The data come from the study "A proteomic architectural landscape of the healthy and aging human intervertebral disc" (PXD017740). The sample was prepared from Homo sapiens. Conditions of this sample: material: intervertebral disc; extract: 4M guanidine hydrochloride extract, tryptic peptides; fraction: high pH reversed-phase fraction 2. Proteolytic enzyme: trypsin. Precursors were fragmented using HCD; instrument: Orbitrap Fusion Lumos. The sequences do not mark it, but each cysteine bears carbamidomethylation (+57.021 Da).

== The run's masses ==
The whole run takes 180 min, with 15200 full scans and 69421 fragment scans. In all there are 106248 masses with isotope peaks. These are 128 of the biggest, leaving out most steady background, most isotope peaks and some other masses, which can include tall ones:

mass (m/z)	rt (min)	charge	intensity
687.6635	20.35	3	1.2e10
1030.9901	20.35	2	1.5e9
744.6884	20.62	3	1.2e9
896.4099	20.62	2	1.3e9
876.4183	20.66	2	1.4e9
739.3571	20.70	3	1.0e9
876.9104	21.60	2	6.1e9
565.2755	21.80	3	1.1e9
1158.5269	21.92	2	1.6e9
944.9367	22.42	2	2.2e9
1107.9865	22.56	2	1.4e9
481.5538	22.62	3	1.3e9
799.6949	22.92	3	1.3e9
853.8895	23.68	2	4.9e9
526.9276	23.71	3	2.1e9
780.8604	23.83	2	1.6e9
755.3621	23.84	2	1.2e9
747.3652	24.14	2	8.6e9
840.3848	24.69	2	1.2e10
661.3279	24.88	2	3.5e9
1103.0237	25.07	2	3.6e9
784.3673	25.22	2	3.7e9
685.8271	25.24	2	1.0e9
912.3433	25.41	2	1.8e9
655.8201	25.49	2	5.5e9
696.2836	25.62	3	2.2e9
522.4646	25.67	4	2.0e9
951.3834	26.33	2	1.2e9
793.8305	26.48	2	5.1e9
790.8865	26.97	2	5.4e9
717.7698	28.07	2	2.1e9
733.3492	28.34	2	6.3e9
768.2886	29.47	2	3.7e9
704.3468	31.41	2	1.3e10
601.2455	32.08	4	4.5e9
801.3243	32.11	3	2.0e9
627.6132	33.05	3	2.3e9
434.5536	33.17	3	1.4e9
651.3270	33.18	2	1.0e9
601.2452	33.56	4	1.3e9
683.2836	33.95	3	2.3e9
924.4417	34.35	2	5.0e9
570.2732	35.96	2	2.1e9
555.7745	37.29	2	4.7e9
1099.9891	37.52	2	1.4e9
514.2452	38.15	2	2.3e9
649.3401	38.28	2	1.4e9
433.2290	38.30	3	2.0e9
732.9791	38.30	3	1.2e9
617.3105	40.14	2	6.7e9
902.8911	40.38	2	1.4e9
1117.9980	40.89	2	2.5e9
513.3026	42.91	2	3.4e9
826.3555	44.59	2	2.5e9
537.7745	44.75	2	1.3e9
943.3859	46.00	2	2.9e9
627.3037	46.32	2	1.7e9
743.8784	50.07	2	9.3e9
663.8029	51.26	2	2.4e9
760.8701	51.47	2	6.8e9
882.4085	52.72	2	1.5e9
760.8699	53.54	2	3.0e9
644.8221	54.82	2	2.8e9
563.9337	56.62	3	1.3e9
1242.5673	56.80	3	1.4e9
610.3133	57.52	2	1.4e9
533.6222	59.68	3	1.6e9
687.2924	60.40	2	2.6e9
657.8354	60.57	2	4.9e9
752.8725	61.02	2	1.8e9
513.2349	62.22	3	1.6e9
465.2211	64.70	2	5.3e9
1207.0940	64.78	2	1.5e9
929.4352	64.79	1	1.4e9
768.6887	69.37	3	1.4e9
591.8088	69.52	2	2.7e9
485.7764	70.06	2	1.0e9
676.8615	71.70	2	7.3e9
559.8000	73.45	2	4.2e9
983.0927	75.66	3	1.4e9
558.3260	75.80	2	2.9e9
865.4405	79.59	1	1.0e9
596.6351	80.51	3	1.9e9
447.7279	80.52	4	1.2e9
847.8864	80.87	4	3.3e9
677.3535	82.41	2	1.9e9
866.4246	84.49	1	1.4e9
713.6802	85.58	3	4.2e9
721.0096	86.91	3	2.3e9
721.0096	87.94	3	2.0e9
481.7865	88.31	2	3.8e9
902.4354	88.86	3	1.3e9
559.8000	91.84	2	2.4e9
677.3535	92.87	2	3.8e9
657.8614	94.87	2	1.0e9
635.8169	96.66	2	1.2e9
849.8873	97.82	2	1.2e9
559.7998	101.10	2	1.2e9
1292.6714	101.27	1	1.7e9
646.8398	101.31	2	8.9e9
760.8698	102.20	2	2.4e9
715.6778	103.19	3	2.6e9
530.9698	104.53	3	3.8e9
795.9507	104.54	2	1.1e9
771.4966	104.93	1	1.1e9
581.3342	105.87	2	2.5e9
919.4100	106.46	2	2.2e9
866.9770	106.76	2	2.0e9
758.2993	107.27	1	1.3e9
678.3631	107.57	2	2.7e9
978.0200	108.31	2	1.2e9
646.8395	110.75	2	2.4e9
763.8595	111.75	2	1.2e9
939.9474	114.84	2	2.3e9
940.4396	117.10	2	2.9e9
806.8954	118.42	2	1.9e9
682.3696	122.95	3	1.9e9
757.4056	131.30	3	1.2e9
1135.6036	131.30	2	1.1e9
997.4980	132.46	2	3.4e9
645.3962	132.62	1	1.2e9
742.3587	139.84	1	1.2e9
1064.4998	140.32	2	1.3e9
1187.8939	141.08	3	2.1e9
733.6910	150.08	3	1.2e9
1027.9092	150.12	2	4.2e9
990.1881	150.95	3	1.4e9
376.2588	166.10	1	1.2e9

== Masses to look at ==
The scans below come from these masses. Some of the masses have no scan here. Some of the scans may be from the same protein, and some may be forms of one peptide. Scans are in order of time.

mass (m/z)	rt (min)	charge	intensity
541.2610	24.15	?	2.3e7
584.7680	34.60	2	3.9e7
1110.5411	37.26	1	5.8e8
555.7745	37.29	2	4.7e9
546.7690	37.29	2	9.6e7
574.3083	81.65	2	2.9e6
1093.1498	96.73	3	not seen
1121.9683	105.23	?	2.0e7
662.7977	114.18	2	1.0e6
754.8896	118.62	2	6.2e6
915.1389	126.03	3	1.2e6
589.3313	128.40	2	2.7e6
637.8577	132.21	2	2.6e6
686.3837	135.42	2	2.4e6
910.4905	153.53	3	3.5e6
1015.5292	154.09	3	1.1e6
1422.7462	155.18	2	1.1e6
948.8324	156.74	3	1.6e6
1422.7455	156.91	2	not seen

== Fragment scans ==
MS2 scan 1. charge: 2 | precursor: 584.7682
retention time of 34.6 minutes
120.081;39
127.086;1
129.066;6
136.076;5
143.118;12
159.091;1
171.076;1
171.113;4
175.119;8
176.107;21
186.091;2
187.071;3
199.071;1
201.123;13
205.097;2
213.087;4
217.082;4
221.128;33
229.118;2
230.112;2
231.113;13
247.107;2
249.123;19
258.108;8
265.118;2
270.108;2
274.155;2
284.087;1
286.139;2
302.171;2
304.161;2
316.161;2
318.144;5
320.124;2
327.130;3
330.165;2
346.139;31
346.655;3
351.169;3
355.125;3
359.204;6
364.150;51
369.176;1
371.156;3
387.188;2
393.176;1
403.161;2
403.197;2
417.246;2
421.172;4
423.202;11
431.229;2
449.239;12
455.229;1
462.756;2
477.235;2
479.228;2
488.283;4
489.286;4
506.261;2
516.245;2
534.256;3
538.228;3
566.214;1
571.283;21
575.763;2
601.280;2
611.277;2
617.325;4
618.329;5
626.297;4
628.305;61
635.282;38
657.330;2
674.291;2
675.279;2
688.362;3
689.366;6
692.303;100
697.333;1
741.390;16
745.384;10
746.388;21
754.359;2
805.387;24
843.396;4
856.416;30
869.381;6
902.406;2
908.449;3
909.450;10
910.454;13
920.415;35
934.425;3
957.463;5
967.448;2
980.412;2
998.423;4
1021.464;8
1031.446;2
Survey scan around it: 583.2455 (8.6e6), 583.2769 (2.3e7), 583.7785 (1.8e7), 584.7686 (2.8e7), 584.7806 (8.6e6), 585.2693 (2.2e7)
Matched peaks: 175.119 -> y1 +R, 423.202 -> y3 +TM(ox), 538.228 -> y4 +D, 635.282 -> y5 +P, 318.144 -> y5++, 692.303 -> y6 +G, 346.655 -> y6++, 805.387 -> y7 +I, 403.197 -> y7++, 920.415 -> y8 +N(deam), 1021.464 -> y9 +T, 249.123 -> b2 +FT, 364.150 -> b3 +N(deam), 477.235 -> b4 +I, 534.256 -> b5 +G, 359.204 -> y3-CH4SO, 571.283 -> y5-CH4SO, 628.305 -> y6-CH4SO, 674.291 -> y6-H2O, 675.279 -> y6-NH3, 741.390 -> y7-CH4SO, 856.416 -> y8-CH4SO, 902.406 -> y8-H2O, 957.463 -> y9-CH4SO, 231.113 -> b2-H2O, 346.139 -> b3-H2O, 516.245 -> b5-H2O, 221.128 -> a2, 449.239 -> a4, 506.261 -> a5, 575.763 -> p-H2O++, 143.118 -> IG-CO internal, 171.113 -> IG internal, 199.071 -> TN(deam)-H2O internal, 201.123 -> N(deam)I-CO internal, 213.087 -> PD internal, 217.082 -> TN(deam) internal, 229.118 -> N(deam)I internal, 270.108 -> GPD internal, 286.139 -> N(deam)IG internal, 330.165 -> TN(deam)I internal, 371.156 -> GPDT internal, 387.188 -> TN(deam)IG internal, 120.081 -> imm(F)
Proposed sequence: FTN(deam)IGPDTM(ox)R
Probability: 0.99
Protein: Fibronectin (FN1, P02751)

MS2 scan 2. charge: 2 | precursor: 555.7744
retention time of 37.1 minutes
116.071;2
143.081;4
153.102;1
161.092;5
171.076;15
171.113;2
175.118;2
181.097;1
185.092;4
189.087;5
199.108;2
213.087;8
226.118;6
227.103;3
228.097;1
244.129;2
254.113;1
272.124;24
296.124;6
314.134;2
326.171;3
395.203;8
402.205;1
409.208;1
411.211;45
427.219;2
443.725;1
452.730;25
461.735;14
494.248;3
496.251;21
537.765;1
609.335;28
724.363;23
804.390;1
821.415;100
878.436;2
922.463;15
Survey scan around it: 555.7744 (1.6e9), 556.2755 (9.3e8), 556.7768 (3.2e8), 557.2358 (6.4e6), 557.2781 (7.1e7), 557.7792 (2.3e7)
Matched peaks: 175.118 -> y1 +R, 395.203 -> y3 +GY, 496.251 -> y4 +T, 609.335 -> y5 +I, 724.363 -> y6 +D, 821.415 -> y7 +P, 411.211 -> y7++, 922.463 -> y8 +T, 461.735 -> y8++, 189.087 -> b2 +ST, 804.390 -> y7-NH3, 402.205 -> y7-H2O++, 452.730 -> y8-H2O++, 171.076 -> b2-H2O, 272.124 -> b3-H2O, 161.092 -> a2, 171.113 -> TP-CO internal, 181.097 -> TP-H2O internal, 185.092 -> PD-CO internal, 199.108 -> TP internal, 213.087 -> PD internal, 296.124 -> TPD-H2O internal, 314.134 -> TPD internal, 326.171 -> PDI internal, 427.219 -> TPDI internal
Proposed sequence: STTPDITGYR
Probability: 0.99
Protein: Fibronectin (FN1, P02751)

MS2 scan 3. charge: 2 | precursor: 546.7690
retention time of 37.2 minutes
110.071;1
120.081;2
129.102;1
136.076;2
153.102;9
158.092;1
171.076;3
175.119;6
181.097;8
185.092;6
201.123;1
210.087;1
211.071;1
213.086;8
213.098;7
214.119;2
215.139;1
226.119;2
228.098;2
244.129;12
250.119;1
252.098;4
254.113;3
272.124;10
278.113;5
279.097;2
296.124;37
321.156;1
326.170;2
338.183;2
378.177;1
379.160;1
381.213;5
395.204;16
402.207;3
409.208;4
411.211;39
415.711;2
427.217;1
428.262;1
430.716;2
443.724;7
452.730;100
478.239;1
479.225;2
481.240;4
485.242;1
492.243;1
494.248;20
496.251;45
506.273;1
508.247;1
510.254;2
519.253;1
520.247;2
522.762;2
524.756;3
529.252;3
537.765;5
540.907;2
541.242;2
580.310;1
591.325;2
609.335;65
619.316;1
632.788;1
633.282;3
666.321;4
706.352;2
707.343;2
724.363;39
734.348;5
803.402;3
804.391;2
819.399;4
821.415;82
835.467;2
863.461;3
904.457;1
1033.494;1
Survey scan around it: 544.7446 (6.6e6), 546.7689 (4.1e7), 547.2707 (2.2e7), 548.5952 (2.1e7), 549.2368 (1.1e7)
Compared with scan 2, this peptide measures about 18.01 Da lighter. Shared peaks include that scan's y1, y3, y4, y5, y6, y7 and y7++. Shifted by that mass, divided by the ion's charge: that scan's y8 to 904.457, y8++ to 452.730.
Matched peaks: 175.119 -> y1 +R, 338.183 -> y2 +Y, 395.204 -> y3 +G, 496.251 -> y4 +T, 609.335 -> y5 +I, 724.363 -> y6 +D, 821.415 -> y7 +P, 411.211 -> y7++, 904.457 -> y8 +T(-h2o), 452.730 -> y8++, 272.124 -> b3 +STT(-h2o), 158.092 -> y1-NH3, 321.156 -> y2-NH3, 378.177 -> y3-NH3, 478.239 -> y4-H2O, 479.225 -> y4-NH3, 591.325 -> y5-H2O, 706.352 -> y6-H2O, 707.343 -> y6-NH3, 803.402 -> y7-H2O, 804.391 -> y7-NH3, 402.207 -> y7-H2O++, 443.724 -> y8-H2O++, 494.248 -> y9-H2O++, 171.076 -> b2-H2O, 254.113 -> b3-H2O, 244.129 -> a3, 537.765 -> p-H2O++, 153.102 -> T(-h2o)P-CO internal, 181.097 -> T(-h2o)P internal, 185.092 -> TT(-h2o) internal, 213.086 -> PD internal, 215.139 -> IT internal, 278.113 -> T(-h2o)PD-H2O internal, 296.124 -> T(-h2o)PD internal, 326.170 -> PDI internal, 409.208 -> T(-h2o)PDI internal, 427.217 -> PDIT internal, 136.076 -> imm(Y)
Proposed sequence: STT(-h2o)PDITGYR
Probability: 0.85
Alternatives: something unlisted [0.15]
Protein: Fibronectin (FN1, P02751)

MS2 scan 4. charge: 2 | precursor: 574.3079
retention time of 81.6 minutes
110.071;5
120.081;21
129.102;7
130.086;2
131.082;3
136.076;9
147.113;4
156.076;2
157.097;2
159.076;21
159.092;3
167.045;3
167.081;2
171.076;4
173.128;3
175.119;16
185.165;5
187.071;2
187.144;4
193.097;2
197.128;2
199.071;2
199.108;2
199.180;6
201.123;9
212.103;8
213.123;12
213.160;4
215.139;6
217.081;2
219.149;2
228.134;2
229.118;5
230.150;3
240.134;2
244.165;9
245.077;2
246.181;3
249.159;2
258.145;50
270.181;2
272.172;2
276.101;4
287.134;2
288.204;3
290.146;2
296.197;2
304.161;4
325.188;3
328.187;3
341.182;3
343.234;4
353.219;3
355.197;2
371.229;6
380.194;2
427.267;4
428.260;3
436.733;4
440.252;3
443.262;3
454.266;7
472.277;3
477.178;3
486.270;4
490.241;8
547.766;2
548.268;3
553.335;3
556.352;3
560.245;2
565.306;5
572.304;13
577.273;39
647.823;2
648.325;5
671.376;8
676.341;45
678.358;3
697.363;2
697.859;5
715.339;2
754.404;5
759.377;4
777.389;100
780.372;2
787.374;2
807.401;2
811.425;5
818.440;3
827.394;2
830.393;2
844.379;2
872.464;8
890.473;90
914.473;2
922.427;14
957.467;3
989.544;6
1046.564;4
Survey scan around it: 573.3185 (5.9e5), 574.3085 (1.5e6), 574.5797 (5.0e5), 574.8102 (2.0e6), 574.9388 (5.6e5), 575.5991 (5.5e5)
Matched peaks: 175.119 -> y1 +R, 304.161 -> y2 +E, 490.241 -> y3 +W, 577.273 -> y4 +S, 676.341 -> y5 +V, 777.389 -> y6 +T, 890.473 -> y7 +L, 989.544 -> y8 +V, 1046.564 -> y9 +G, 159.076 -> b2 +TG, 258.145 -> b3 +V, 371.229 -> b4 +L, 472.277 -> b5 +T, 287.134 -> y2-NH3, 560.245 -> y4-NH3, 759.377 -> y6-H2O, 380.194 -> y6-H2O++, 872.464 -> y7-H2O, 436.733 -> y7-H2O++, 486.270 -> y8-H2O++, 240.134 -> b3-H2O, 353.219 -> b4-H2O, 454.266 -> b5-H2O, 553.335 -> b6-H2O, 131.082 -> a2, 230.150 -> a3, 343.234 -> a4, 565.306 -> p-H2O++, 129.102 -> GV-CO internal, 157.097 -> GV internal, 173.128 -> TV-CO internal, 185.165 -> VL-CO internal, 187.144 -> LT-CO internal, 197.128 -> LT-H2O internal, 201.123 -> TV internal, 213.160 -> VL internal, 215.139 -> LT internal, 270.181 -> GVL internal, 159.092 -> imm(W)
Proposed sequence: TGVLTVSWER
Probability: 0.99
Protein: Fibronectin (FN1, P02751)

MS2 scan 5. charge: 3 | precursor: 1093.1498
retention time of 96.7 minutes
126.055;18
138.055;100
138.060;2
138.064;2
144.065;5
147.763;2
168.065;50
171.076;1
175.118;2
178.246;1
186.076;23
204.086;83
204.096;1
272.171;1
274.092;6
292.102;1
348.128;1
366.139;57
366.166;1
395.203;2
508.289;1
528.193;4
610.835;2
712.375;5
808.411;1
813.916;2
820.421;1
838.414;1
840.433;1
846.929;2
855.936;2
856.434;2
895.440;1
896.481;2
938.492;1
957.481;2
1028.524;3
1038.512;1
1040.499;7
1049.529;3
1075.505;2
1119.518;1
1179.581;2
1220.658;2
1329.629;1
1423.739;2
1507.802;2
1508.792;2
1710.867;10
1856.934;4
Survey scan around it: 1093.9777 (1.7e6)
Matched peaks: 175.118 -> y1 +R, 395.203 -> y3 +GY, 508.289 -> y4 +I, 896.481 -> y8, 1220.658 -> y11 +PLN, 610.835 -> y11++, 138.055 -> HexNAc fragment, 144.065 -> HexNAc fragment, 168.065 -> HexNAc-2H2O, 186.076 -> HexNAc-H2O, 204.086 -> HexNAc, 366.139 -> HexHexNAc, 528.193 -> Hex2HexNAc, 855.936 -> Y1++, 957.481 -> Y2++, 1119.518 -> Y4++, 1710.867 -> Y1, 1856.934 -> Y1+Fuc, 856.434 -> Y1++ 13C
Proposed sequence: WTPLNSSTIIGYR carrying about 1769 Da of N-glycan of unsettled composition, taking the precursor as the M+1 isotope peak
Probability: 0.90
Protein: Fibronectin (FN1, P02751)

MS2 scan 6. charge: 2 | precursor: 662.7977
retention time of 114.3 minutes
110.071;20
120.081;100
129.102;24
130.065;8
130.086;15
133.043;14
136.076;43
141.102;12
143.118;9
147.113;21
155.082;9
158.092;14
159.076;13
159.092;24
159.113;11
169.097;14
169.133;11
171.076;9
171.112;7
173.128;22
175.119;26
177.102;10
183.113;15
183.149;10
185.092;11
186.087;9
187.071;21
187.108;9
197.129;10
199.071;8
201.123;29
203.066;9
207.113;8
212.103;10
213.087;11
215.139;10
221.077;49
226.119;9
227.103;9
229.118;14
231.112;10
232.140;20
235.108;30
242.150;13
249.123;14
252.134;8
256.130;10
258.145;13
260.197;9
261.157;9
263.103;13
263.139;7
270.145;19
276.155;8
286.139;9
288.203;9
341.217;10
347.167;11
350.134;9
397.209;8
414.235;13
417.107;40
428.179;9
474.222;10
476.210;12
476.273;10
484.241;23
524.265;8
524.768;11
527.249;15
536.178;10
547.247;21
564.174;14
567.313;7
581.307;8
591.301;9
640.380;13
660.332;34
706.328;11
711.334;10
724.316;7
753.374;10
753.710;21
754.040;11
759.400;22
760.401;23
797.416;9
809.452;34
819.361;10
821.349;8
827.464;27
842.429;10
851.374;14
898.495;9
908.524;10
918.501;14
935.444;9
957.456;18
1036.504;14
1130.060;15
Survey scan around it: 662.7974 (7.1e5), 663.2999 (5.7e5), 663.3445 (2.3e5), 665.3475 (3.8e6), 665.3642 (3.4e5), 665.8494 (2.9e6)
Matched peaks: 221.077 -> y2 +SD, 851.374 -> y8, 159.076 -> b2 +TG, 474.222 -> b5 +LDS, 842.429 -> b9, 957.456 -> b10 +D, 203.066 -> y2-H2O, 350.134 -> y3-H2O, 711.334 -> b8-H2O, 120.081 -> imm(F)
Proposed sequence: TGLDSPTGIDFSD
Probability: 0.75
Alternatives: something unlisted [0.25]
Protein: Fibronectin (FN1, P02751), if the peptide is right

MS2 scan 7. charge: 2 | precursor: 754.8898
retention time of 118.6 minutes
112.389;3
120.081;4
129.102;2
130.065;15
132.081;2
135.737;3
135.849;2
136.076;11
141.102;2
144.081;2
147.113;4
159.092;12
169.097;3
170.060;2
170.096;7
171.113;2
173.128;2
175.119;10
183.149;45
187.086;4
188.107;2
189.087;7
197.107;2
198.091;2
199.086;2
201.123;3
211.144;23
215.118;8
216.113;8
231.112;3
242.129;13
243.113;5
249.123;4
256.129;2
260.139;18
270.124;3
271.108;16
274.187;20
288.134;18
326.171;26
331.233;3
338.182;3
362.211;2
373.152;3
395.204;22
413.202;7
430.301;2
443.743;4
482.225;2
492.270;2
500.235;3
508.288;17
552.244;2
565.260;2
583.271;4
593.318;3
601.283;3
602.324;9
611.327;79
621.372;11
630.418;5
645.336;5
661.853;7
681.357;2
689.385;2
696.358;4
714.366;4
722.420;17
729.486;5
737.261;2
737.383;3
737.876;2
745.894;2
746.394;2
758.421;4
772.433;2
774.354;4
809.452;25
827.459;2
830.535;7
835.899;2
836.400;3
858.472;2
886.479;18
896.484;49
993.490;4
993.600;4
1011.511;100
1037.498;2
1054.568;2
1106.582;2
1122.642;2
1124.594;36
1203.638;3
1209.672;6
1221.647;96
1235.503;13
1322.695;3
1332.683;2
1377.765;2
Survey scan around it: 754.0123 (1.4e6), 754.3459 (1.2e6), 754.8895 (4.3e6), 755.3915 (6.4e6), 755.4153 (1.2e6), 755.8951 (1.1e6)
Matched peaks: 175.119 -> y1 +R, 338.182 -> y2 +Y, 395.204 -> y3 +G, 508.288 -> y4 +I, 621.372 -> y5 +I, 722.420 -> y6 +T, 809.452 -> y7 +S, 896.484 -> y8 +S, 1011.511 -> y9 +N(deam), 1124.594 -> y10 +L, 1221.647 -> y11 +P, 611.327 -> y11++, 1322.695 -> y12 +T, 661.853 -> y12++, 288.134 -> b2 +WT, 1106.582 -> y10-H2O, 1203.638 -> y11-H2O, 602.324 -> y11-H2O++, 270.124 -> b2-H2O, 260.139 -> a2, 171.113 -> IG internal, 183.149 -> PL-CO internal, 189.087 -> ST internal, 211.144 -> PL internal, 326.171 -> PLN(deam) internal, 413.202 -> PLN(deam)S internal, 500.235 -> PLN(deam)SS internal, 601.283 -> PLN(deam)SST internal, 136.076 -> imm(Y), 159.092 -> imm(W)
Proposed sequence: WTPLN(deam)SSTIIGYR
Probability: 0.99
Protein: Fibronectin (FN1, P02751)

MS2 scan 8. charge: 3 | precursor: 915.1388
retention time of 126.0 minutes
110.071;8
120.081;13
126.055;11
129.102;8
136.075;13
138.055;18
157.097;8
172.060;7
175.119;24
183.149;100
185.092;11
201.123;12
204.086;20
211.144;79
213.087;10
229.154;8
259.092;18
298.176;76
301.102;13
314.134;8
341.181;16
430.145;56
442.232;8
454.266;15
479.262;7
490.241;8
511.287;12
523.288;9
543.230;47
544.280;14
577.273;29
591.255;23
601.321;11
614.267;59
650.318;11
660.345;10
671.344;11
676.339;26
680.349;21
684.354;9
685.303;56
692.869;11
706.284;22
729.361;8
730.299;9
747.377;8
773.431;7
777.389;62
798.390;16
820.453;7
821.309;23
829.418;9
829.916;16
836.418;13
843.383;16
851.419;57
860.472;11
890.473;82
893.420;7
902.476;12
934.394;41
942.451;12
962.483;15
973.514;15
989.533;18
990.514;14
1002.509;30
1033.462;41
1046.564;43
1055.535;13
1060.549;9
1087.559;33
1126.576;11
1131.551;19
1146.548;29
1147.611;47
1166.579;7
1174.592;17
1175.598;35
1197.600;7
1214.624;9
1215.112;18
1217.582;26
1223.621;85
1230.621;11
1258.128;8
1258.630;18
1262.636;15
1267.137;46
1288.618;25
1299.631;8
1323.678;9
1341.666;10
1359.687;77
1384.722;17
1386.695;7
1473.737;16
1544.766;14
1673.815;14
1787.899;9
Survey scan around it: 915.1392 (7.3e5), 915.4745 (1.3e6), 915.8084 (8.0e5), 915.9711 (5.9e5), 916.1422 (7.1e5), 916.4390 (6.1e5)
Compared with scan 4, this peptide measures about 1595.79 Da heavier. Recurring here: scan 4's y1, y3, y4, y5, y6, y7, y8 and y9.
Matched peaks: 175.119 -> y1 +R, 490.241 -> y3 +WE, 577.273 -> y4 +S, 676.339 -> y5 +V, 777.389 -> y6 +T, 890.473 -> y7 +L, 989.533 -> y8 +V, 1046.564 -> y9 +G, 1147.611 -> y10 +T, 1262.636 -> y11 +D, 1359.687 -> y12 +P, 680.349 -> y12++, 1473.737 -> y13 +N, 1544.766 -> y14 +A, 1673.815 -> y15 +E, 962.483 -> y17++ +HL, 1126.576 -> y20++ +TNL, 1223.621 -> y22++ +PP, 1267.137 -> y23++ +S, 1323.678 -> y24++ +L, 211.144 -> b2 +PL, 298.176 -> b3 +S, 820.453 -> b8, 479.262 -> b9++ +H, 1384.722 -> b13, 692.869 -> b13++, 671.344 -> y12-H2O++, 1166.579 -> y21-NH3++, 1214.624 -> y22-H2O++, 1215.112 -> y22-NH3++, 1258.128 -> y23-H2O++, 1258.630 -> y23-NH3++, 684.354 -> b13-NH3++, 183.149 -> a2, 129.102 -> GV-CO internal, 157.097 -> GV internal, 185.092 -> SP internal, 201.123 -> LS internal, 213.087 -> PD internal, 314.134 -> PDT internal, 523.288 -> PPTNL internal, 660.345 -> PPTNLH internal, 110.071 -> imm(H)
Proposed sequence: PLSPPTNLHLEANPDTGVLTVSWER
Probability: 0.99
Protein: Fibronectin (FN1, P02751)

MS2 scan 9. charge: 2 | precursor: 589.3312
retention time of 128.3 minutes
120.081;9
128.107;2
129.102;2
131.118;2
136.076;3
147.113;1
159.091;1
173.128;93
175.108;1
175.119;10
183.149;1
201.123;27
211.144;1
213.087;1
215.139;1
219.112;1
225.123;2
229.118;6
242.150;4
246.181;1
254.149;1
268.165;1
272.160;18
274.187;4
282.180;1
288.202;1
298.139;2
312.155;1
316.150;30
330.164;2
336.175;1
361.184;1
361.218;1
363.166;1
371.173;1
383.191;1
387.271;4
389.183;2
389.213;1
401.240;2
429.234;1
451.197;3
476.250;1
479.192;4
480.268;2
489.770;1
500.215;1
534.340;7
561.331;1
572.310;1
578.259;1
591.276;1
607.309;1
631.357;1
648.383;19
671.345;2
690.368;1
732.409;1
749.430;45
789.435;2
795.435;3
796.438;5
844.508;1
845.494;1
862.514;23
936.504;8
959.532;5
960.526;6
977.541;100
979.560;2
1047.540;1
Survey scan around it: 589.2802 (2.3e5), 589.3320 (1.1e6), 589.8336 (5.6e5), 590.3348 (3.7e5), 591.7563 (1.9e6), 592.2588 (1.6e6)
Matched peaks: 175.119 -> y1 +R, 274.187 -> y2 +V, 387.271 -> y3 +L, 534.340 -> y4 +F, 648.383 -> y5 +N, 749.430 -> y6 +T, 862.514 -> y7 +L, 977.541 -> y8 +D, 201.123 -> b2 +SI, 316.150 -> b3 +D, 429.234 -> b4 +L, 631.357 -> y5-NH3, 732.409 -> y6-NH3, 844.508 -> y7-H2O, 845.494 -> y7-NH3, 959.532 -> y8-H2O, 480.268 -> y8-H2O++, 298.139 -> b3-H2O, 173.128 -> a2, 401.240 -> a4, 215.139 -> LT internal, 229.118 -> ID internal, 312.155 -> DLT-H2O internal, 330.164 -> DLT internal, 363.166 -> TNF internal, 476.250 -> LTNF internal, 120.081 -> imm(F)
Proposed sequence: SIDLTNFLVR
Probability: 0.99
Protein: Fibronectin (FN1, P02751)

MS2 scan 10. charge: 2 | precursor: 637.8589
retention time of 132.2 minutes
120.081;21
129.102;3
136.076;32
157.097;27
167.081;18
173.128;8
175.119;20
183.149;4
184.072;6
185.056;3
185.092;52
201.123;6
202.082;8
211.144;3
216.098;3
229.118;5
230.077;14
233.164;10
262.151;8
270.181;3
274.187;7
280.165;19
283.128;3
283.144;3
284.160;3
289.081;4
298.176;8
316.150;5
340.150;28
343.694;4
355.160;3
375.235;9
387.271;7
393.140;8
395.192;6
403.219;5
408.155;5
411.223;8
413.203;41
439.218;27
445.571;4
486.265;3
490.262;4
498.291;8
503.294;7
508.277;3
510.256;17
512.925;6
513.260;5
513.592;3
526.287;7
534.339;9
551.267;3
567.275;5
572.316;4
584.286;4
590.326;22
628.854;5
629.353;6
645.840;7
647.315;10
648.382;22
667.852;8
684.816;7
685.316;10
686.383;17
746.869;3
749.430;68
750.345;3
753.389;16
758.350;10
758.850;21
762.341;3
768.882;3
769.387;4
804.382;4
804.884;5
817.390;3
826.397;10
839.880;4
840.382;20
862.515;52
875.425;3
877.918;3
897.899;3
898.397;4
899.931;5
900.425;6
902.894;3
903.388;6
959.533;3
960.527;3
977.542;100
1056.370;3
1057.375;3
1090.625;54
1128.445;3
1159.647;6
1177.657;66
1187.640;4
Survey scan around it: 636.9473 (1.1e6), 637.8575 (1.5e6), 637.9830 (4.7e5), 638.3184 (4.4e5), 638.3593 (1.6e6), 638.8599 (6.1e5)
Against scan 9, this peptide measures about 97.06 Da heavier. Recurring here: scan 9's y1, y2, y3, y4, y5, y6, y7 and y8. Moved by the same mass: that scan's b2 to 298.176 (b3 here), b3 to 413.203 (b4 here), b4 to 526.287 (b5 here).
Matched peaks: 175.119 -> y1 +R, 274.187 -> y2 +V, 387.271 -> y3 +L, 534.339 -> y4 +F, 648.382 -> y5 +N, 749.430 -> y6 +T, 862.515 -> y7 +L, 977.542 -> y8 +D, 1090.625 -> y9 +I, 1177.657 -> y10 +S, 185.092 -> b2 +PS, 298.176 -> b3 +I, 413.203 -> b4 +D, 526.287 -> b5 +L, 959.533 -> y8-H2O, 1159.647 -> y10-H2O, 167.081 -> b2-H2O, 280.165 -> b3-H2O, 395.192 -> b4-H2O, 508.277 -> b5-H2O, 157.097 -> a2, 270.181 -> a3, 498.291 -> a5, 628.854 -> p-H2O++, 173.128 -> SI-CO internal, 201.123 -> SI internal, 216.098 -> TN internal, 229.118 -> ID internal, 316.150 -> SID internal, 120.081 -> imm(F), 629.353 -> p-H2O++ 13C
Proposed sequence: PSIDLTNFLVR
Probability: 0.99
Protein: Fibronectin (FN1, P02751)

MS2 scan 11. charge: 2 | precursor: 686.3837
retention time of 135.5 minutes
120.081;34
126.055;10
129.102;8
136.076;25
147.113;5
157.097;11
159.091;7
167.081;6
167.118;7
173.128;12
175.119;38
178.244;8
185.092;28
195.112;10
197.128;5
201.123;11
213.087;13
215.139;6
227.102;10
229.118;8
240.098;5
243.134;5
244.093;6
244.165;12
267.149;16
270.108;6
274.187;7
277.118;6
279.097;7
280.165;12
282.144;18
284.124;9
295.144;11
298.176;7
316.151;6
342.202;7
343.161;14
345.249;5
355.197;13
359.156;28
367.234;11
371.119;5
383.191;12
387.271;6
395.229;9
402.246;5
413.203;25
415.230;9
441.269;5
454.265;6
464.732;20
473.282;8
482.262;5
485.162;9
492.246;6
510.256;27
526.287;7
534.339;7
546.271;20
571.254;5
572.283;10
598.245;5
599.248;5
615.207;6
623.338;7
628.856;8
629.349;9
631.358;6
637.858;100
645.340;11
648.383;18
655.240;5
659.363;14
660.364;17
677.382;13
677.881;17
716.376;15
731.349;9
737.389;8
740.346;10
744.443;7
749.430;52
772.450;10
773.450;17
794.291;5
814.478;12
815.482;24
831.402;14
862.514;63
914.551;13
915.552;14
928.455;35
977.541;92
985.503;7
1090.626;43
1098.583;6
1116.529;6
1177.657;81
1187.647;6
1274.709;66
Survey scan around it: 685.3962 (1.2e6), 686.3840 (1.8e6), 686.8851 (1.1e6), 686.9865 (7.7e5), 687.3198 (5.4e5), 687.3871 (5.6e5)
Compared with scan 10, this peptide measures about 97.05 Da heavier. The peaks in common include that scan's y3, y4, y5, y6, y7, y8, y9 and y10. Moved by the same mass: that scan's b2 to 282.144 (b3 here), b3 to 395.229 (b4 here), b4 to 510.256 (b5 here), b5 to 623.338 (b6 here).
Matched peaks: 175.119 -> y1 +R, 274.187 -> y2 +V, 387.271 -> y3 +L, 534.339 -> y4 +F, 648.383 -> y5 +N, 749.430 -> y6 +T, 862.514 -> y7 +L, 977.541 -> y8 +D, 1090.626 -> y9 +I, 1177.657 -> y10 +S, 1274.709 -> y11 +P, 637.858 -> y11++, 195.112 -> b2 +PP, 282.144 -> b3 +S, 395.229 -> b4 +I, 510.256 -> b5 +D, 623.338 -> b6 +L, 985.503 -> b9 +TNF, 1098.583 -> b10 +L, 631.358 -> y5-NH3, 628.856 -> y11-H2O++, 629.349 -> y11-NH3++, 492.246 -> b5-H2O, 167.118 -> a2, 367.234 -> a4, 482.262 -> a5, 677.382 -> p-H2O++, 157.097 -> PS-CO internal, 167.081 -> PS-H2O internal, 173.128 -> SI-CO internal, 185.092 -> PS internal, 197.128 -> LT-H2O internal, 201.123 -> SI internal, 215.139 -> LT internal, 229.118 -> ID internal, 280.165 -> PSI-H2O internal, 298.176 -> PSI internal, 316.151 -> SID internal, 342.202 -> IDL internal, 413.203 -> PSID internal, 526.287 -> PSIDL internal, 120.081 -> imm(F), 677.881 -> p-H2O++ 13C
Proposed sequence: PPSIDLTNFLVR
Probability: 0.99
Protein: Fibronectin (FN1, P02751)

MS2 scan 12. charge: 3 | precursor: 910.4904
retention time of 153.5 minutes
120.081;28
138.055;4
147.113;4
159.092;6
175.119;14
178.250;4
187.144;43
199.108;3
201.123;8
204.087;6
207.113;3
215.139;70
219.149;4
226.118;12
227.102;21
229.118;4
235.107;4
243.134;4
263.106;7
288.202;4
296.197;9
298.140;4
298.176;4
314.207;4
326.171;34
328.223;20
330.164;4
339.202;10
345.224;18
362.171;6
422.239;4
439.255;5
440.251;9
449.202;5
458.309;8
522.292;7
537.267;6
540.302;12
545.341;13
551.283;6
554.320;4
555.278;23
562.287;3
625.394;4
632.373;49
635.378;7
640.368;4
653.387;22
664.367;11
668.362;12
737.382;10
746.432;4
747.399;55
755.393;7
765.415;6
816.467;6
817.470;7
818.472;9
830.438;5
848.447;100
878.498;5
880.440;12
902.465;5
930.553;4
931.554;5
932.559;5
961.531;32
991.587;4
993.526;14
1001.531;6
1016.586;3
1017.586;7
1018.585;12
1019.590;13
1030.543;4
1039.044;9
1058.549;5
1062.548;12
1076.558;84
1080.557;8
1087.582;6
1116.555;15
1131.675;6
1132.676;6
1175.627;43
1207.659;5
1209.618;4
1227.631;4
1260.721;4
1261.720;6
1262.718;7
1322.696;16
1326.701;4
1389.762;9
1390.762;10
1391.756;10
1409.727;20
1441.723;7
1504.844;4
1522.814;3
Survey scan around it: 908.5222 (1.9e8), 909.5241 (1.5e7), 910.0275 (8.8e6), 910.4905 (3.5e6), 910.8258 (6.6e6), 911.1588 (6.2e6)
Matched peaks: 175.119 -> y1 +R, 288.202 -> y2 +L, 345.224 -> y3 +G, 458.309 -> y4 +I, 545.341 -> y5 +S, 632.373 -> y6 +S, 747.399 -> y7 +D, 848.447 -> y8 +T, 961.531 -> y9 +I, 1076.558 -> y10 +D, 1175.627 -> y11 +V, 1322.696 -> y12 +F, 1409.727 -> y13 +S, 1522.814 -> y14 +L, 1039.044 -> y19++, 215.139 -> b2 +TI, 328.223 -> b3 +I, 554.320 -> b5 +PE, 653.387 -> b6 +V, 878.498 -> b8 +PQ, 991.587 -> b9 +L, 1207.659 -> b11 +TD, 830.438 -> y8-H2O, 1058.549 -> y10-H2O, 635.378 -> b6-H2O, 1389.762 -> b13-H2O, 187.144 -> a2, 625.394 -> a6, 199.108 -> PE-CO internal, 201.123 -> LS internal, 207.113 -> SF-CO internal, 226.118 -> PQ internal, 227.102 -> PE internal, 229.118 -> EV internal, 235.107 -> SF internal, 326.171 -> PEV internal, 330.164 -> LTD internal, 339.202 -> PQL internal, 362.171 -> FVD internal, 439.255 -> IPEV internal, 440.251 -> PQLT internal, 449.202 -> SFVD internal, 551.283 -> PEVPQ internal, 555.278 -> PQLTD internal, 664.367 -> PEVPQL internal, 668.362 -> PQLTDL internal, 120.081 -> imm(F), 1390.762 -> b13-H2O 13C, 1391.756 -> b13-H2O 13C2
Proposed sequence: TIIPEVPQLTDLSFVDITDSSIGLR
Probability: 0.99
Protein: Fibronectin (FN1, P02751)

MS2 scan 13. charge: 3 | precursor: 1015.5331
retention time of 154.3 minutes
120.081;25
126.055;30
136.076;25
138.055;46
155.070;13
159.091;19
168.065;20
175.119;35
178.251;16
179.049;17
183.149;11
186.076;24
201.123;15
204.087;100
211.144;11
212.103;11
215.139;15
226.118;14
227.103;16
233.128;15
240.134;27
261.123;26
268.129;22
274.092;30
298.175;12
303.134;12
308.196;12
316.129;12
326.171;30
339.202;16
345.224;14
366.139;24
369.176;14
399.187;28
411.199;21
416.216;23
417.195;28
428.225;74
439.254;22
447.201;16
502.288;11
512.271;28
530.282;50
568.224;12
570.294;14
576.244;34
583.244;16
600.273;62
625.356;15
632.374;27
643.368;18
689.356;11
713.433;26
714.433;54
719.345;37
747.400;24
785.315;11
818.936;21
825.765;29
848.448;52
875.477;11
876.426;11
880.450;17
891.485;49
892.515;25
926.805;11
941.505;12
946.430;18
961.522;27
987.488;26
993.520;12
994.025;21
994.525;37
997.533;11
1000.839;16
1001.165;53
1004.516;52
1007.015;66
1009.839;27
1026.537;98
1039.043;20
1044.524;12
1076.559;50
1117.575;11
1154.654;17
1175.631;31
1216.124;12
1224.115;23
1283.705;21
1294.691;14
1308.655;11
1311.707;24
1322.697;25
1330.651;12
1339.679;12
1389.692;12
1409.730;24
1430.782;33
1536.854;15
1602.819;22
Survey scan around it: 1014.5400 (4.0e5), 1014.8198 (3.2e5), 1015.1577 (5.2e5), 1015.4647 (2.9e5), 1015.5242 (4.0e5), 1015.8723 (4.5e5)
Compared with scan 12, this peptide measures about 315.13 Da heavier. Recurring here: that scan's y7, y8, y9, y10, y11, y12, y13 and y19++.
Matched peaks: 175.119 -> y1 +R, 345.224 -> y3 +GL, 632.374 -> y6 +SSI, 747.400 -> y7 +D, 848.448 -> y8 +T, 961.522 -> y9 +I, 1076.559 -> y10 +D, 1175.631 -> y11 +V, 1322.697 -> y12 +F, 1409.730 -> y13 +S, 1039.043 -> y19++, 201.123 -> b2 +IS, 417.195 -> b4 +DT, 530.282 -> b5 +I, 643.368 -> b6 +I, 416.216 -> y8-NH3++, 399.187 -> b4-H2O, 512.271 -> b5-H2O, 625.356 -> b6-H2O, 502.288 -> a5, 326.171 -> PEV internal, 339.202 -> PQL internal, 439.254 -> IPEV internal, 120.081 -> imm(F)
Proposed sequence: ISDTIIPEVPQLTDLSFVDITDSSIGLR
Probability: 0.99
Protein: Fibronectin (FN1, P02751)

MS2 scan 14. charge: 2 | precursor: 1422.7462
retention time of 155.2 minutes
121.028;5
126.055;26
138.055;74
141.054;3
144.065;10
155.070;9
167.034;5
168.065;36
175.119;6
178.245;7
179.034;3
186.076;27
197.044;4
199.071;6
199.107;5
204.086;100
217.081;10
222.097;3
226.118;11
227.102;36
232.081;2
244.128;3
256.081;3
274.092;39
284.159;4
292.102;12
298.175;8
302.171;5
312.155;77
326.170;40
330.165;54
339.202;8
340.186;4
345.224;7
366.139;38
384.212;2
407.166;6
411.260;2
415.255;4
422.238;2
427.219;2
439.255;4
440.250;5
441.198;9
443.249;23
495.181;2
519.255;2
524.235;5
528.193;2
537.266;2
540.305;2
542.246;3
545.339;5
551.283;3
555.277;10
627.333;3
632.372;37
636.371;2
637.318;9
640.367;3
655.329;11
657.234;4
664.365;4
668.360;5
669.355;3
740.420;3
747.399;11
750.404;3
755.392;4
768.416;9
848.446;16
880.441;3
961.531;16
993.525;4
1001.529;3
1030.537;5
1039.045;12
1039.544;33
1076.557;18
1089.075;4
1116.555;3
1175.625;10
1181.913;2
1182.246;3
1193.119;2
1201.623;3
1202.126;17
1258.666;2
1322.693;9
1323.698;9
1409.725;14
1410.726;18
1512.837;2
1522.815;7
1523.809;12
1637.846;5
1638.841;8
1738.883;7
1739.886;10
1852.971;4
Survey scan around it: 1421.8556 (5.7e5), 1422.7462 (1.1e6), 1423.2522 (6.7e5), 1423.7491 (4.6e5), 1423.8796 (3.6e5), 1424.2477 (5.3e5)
Compared with scan 12, this peptide measures about 115.03 Da heavier. Recurring here: scan 12's y6, y7, y8, y9, y10, y11, y13 and y19++. Shifted by that mass: scan 12's b2 to 330.165 (b3 here), b3 to 443.249 (b4 here), b6 to 768.416 (b7 here), b8 to 993.525 (b9 here), b11 to 1322.693 (b12 here).
Matched peaks: 175.119 -> y1 +R, 345.224 -> y3 +GL, 545.339 -> y5 +SI, 632.372 -> y6 +S, 747.399 -> y7 +D, 848.446 -> y8 +T, 961.531 -> y9 +I, 1076.557 -> y10 +D, 1175.625 -> y11 +V, 1409.725 -> y13 +SF, 1637.846 -> y15 +DL, 1738.883 -> y16 +T, 1039.045 -> y19++ +PQL, 1201.623 -> y22++ +PEV, 217.081 -> b2 +DT, 330.165 -> b3 +I, 443.249 -> b4 +I, 540.305 -> b5 +P, 768.416 -> b7 +EV, 993.525 -> b9 +PQ, 1322.693 -> b12 +LTD, 1030.537 -> y19-NH3++, 1193.119 -> y22-NH3++, 199.071 -> b2-H2O, 312.155 -> b3-H2O, 750.404 -> b7-H2O, 302.171 -> a3, 415.255 -> a4, 740.420 -> a7, 326.170 -> PEV internal, 339.202 -> PQL internal, 340.186 -> IPE internal, 439.255 -> IPEV internal, 440.250 -> PQLT internal, 551.283 -> PEVPQ internal, 555.277 -> PQLTD internal, 664.365 -> PEVPQL internal, 668.360 -> PQLTDL internal, 1323.698 -> b12 13C, 1410.726 -> y13 13C, 1638.841 -> y15 13C, 1739.886 -> y16 13C
Proposed sequence: DTIIPEVPQLTDLSFVDITDSSIGLR
Probability: 0.99
Protein: Fibronectin (FN1, P02751)

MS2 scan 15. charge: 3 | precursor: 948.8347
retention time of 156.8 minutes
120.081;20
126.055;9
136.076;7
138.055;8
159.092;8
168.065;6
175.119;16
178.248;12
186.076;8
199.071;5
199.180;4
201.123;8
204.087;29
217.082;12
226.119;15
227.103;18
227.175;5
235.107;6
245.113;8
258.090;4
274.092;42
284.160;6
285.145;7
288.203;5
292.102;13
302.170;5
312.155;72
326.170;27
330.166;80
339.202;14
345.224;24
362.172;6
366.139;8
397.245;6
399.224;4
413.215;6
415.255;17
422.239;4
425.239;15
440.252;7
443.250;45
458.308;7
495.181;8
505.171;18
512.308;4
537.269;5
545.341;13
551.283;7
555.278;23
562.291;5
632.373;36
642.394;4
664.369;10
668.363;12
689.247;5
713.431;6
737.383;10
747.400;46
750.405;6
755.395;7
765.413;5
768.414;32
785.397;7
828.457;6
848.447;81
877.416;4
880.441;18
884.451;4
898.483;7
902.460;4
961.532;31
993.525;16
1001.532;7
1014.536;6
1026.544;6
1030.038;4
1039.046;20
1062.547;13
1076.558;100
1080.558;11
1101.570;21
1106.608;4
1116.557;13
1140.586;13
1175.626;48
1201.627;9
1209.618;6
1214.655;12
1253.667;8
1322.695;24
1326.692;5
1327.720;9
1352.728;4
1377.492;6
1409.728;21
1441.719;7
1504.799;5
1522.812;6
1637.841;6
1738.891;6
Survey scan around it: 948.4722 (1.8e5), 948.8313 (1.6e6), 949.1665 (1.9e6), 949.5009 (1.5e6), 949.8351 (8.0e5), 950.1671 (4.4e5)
Same neutral mass as scan 14, at another charge, but 2 min later. Recurring here: scan 14's y9, y10, y11, y13, y15, y16, y19++ and y22++.
Matched peaks: 175.119 -> y1 +R, 288.203 -> y2 +L, 345.224 -> y3 +G, 458.308 -> y4 +I, 545.341 -> y5 +S, 632.373 -> y6 +S, 747.400 -> y7 +D, 848.447 -> y8 +T, 961.532 -> y9 +I, 1076.558 -> y10 +D, 1175.626 -> y11 +V, 1409.728 -> y13 +SF, 1637.841 -> y15 +DL, 1738.891 -> y16 +T, 1039.046 -> y19++ +PQL, 1201.627 -> y22++ +PEV, 217.082 -> b2 +DT, 330.166 -> b3 +I, 443.250 -> b4 +I, 768.414 -> b7 +PEV, 993.525 -> b9 +PQ, 1106.608 -> b10 +L, 1322.695 -> b12 +TD, 1522.812 -> b14 +LS, 1030.038 -> y19-H2O++, 199.071 -> b2-H2O, 312.155 -> b3-H2O, 425.239 -> b4-H2O, 750.405 -> b7-H2O, 1504.799 -> b14-H2O, 302.170 -> a3, 415.255 -> a4, 199.180 -> II-CO internal, 201.123 -> LS internal, 226.119 -> PQ internal, 227.103 -> PE internal, 227.175 -> II internal, 235.107 -> SF internal, 326.170 -> PEV internal, 339.202 -> PQL internal, 362.172 -> FVD internal, 440.252 -> PQLT internal, 551.283 -> PEVPQ internal, 555.278 -> PQLTD internal, 664.369 -> PEVPQL internal, 668.363 -> PQLTDL internal, 120.081 -> imm(F)
Proposed sequence: DTIIPEVPQLTDLSFVDITDSSIGLR
Probability: 0.99
Protein: Fibronectin (FN1, P02751)

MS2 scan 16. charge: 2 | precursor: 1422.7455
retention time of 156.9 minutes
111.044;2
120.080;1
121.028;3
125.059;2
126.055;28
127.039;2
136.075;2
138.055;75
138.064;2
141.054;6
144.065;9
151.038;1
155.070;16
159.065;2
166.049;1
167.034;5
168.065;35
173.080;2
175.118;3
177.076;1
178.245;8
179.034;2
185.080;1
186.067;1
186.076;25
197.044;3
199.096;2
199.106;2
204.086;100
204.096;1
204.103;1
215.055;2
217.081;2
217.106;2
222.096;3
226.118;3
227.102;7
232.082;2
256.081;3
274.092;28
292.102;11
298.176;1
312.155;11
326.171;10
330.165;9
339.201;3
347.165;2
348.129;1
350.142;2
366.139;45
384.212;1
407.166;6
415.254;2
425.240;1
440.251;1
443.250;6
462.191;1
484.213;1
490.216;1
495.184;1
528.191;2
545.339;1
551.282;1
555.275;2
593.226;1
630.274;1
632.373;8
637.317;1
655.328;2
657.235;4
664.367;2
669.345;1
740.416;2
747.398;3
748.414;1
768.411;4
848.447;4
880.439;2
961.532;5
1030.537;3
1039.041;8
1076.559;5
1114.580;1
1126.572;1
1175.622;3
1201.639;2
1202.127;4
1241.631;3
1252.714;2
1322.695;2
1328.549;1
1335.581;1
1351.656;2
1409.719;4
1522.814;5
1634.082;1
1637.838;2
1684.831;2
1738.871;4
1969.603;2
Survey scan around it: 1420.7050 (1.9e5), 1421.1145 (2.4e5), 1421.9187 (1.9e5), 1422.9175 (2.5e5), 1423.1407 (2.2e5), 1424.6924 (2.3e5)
The same precursor as scan 14, but 2 min later. Recurring here: that scan's y9, y10, y11, y13, y15, y16, y19++ and y22++.
Matched peaks: 175.118 -> y1 +R, 545.339 -> y5, 632.373 -> y6 +S, 747.398 -> y7 +D, 848.447 -> y8 +T, 961.532 -> y9 +I, 1076.559 -> y10 +D, 1175.622 -> y11 +V, 1409.719 -> y13 +SF, 1637.838 -> y15 +DL, 1738.871 -> y16 +T, 1039.041 -> y19++ +PQL, 1201.639 -> y22++ +PEV, 217.081 -> b2 +DT, 330.165 -> b3 +I, 443.250 -> b4 +I, 669.345 -> b6 +PE, 768.411 -> b7 +V, 1322.695 -> b12, 1522.814 -> b14 +LS, 1030.537 -> y19-NH3++, 312.155 -> b3-H2O, 425.240 -> b4-H2O, 415.254 -> a4, 740.416 -> a7, 120.080 -> imm(F)
Proposed sequence: DTIIPEVPQLTDLSFVDITDSSIGLR
Probability: 0.99
Protein: Fibronectin (FN1, P02751)

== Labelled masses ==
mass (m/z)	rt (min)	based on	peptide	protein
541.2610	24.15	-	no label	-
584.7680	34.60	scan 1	FTN(deam)IGPDTM(ox)R	FN1
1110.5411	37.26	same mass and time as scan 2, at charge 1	STTPDITGYR	FN1
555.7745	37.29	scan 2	STTPDITGYR	FN1
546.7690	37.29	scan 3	STT(-h2o)PDITGYR	FN1
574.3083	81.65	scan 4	TGVLTVSWER	FN1
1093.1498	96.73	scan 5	WTPLNSSTIIGYR plus an N-glycan near 1769 Da; its composition is open, taking the precursor as the M+1 isotope peak	FN1
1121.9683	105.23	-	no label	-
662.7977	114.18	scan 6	TGLDSPTGIDFSD (uncertain)	FN1, if the peptide is right
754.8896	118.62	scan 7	WTPLN(deam)SSTIIGYR	FN1
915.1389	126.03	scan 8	PLSPPTNLHLEANPDTGVLTVSWER	FN1
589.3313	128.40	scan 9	SIDLTNFLVR	FN1
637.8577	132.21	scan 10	PSIDLTNFLVR	FN1
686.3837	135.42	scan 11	PPSIDLTNFLVR	FN1
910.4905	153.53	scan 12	TIIPEVPQLTDLSFVDITDSSIGLR	FN1
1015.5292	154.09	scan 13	ISDTIIPEVPQLTDLSFVDITDSSIGLR	FN1
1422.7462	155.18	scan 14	DTIIPEVPQLTDLSFVDITDSSIGLR	FN1
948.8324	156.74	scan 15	DTIIPEVPQLTDLSFVDITDSSIGLR	FN1
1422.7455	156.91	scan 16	DTIIPEVPQLTDLSFVDITDSSIGLR	FN1

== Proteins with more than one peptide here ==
- Scans 1, 2, 3, 4, 5, 7, 8, 9, 10, 11, 12, 13, 14, 15 and 16: 11 peptides of Fibronectin (FN1, P02751). These scans cover residues 1173-1207, 1259-1299, 1366-1375 and 1381-1392 of its 2477 residues. Scan 6 may belong here too.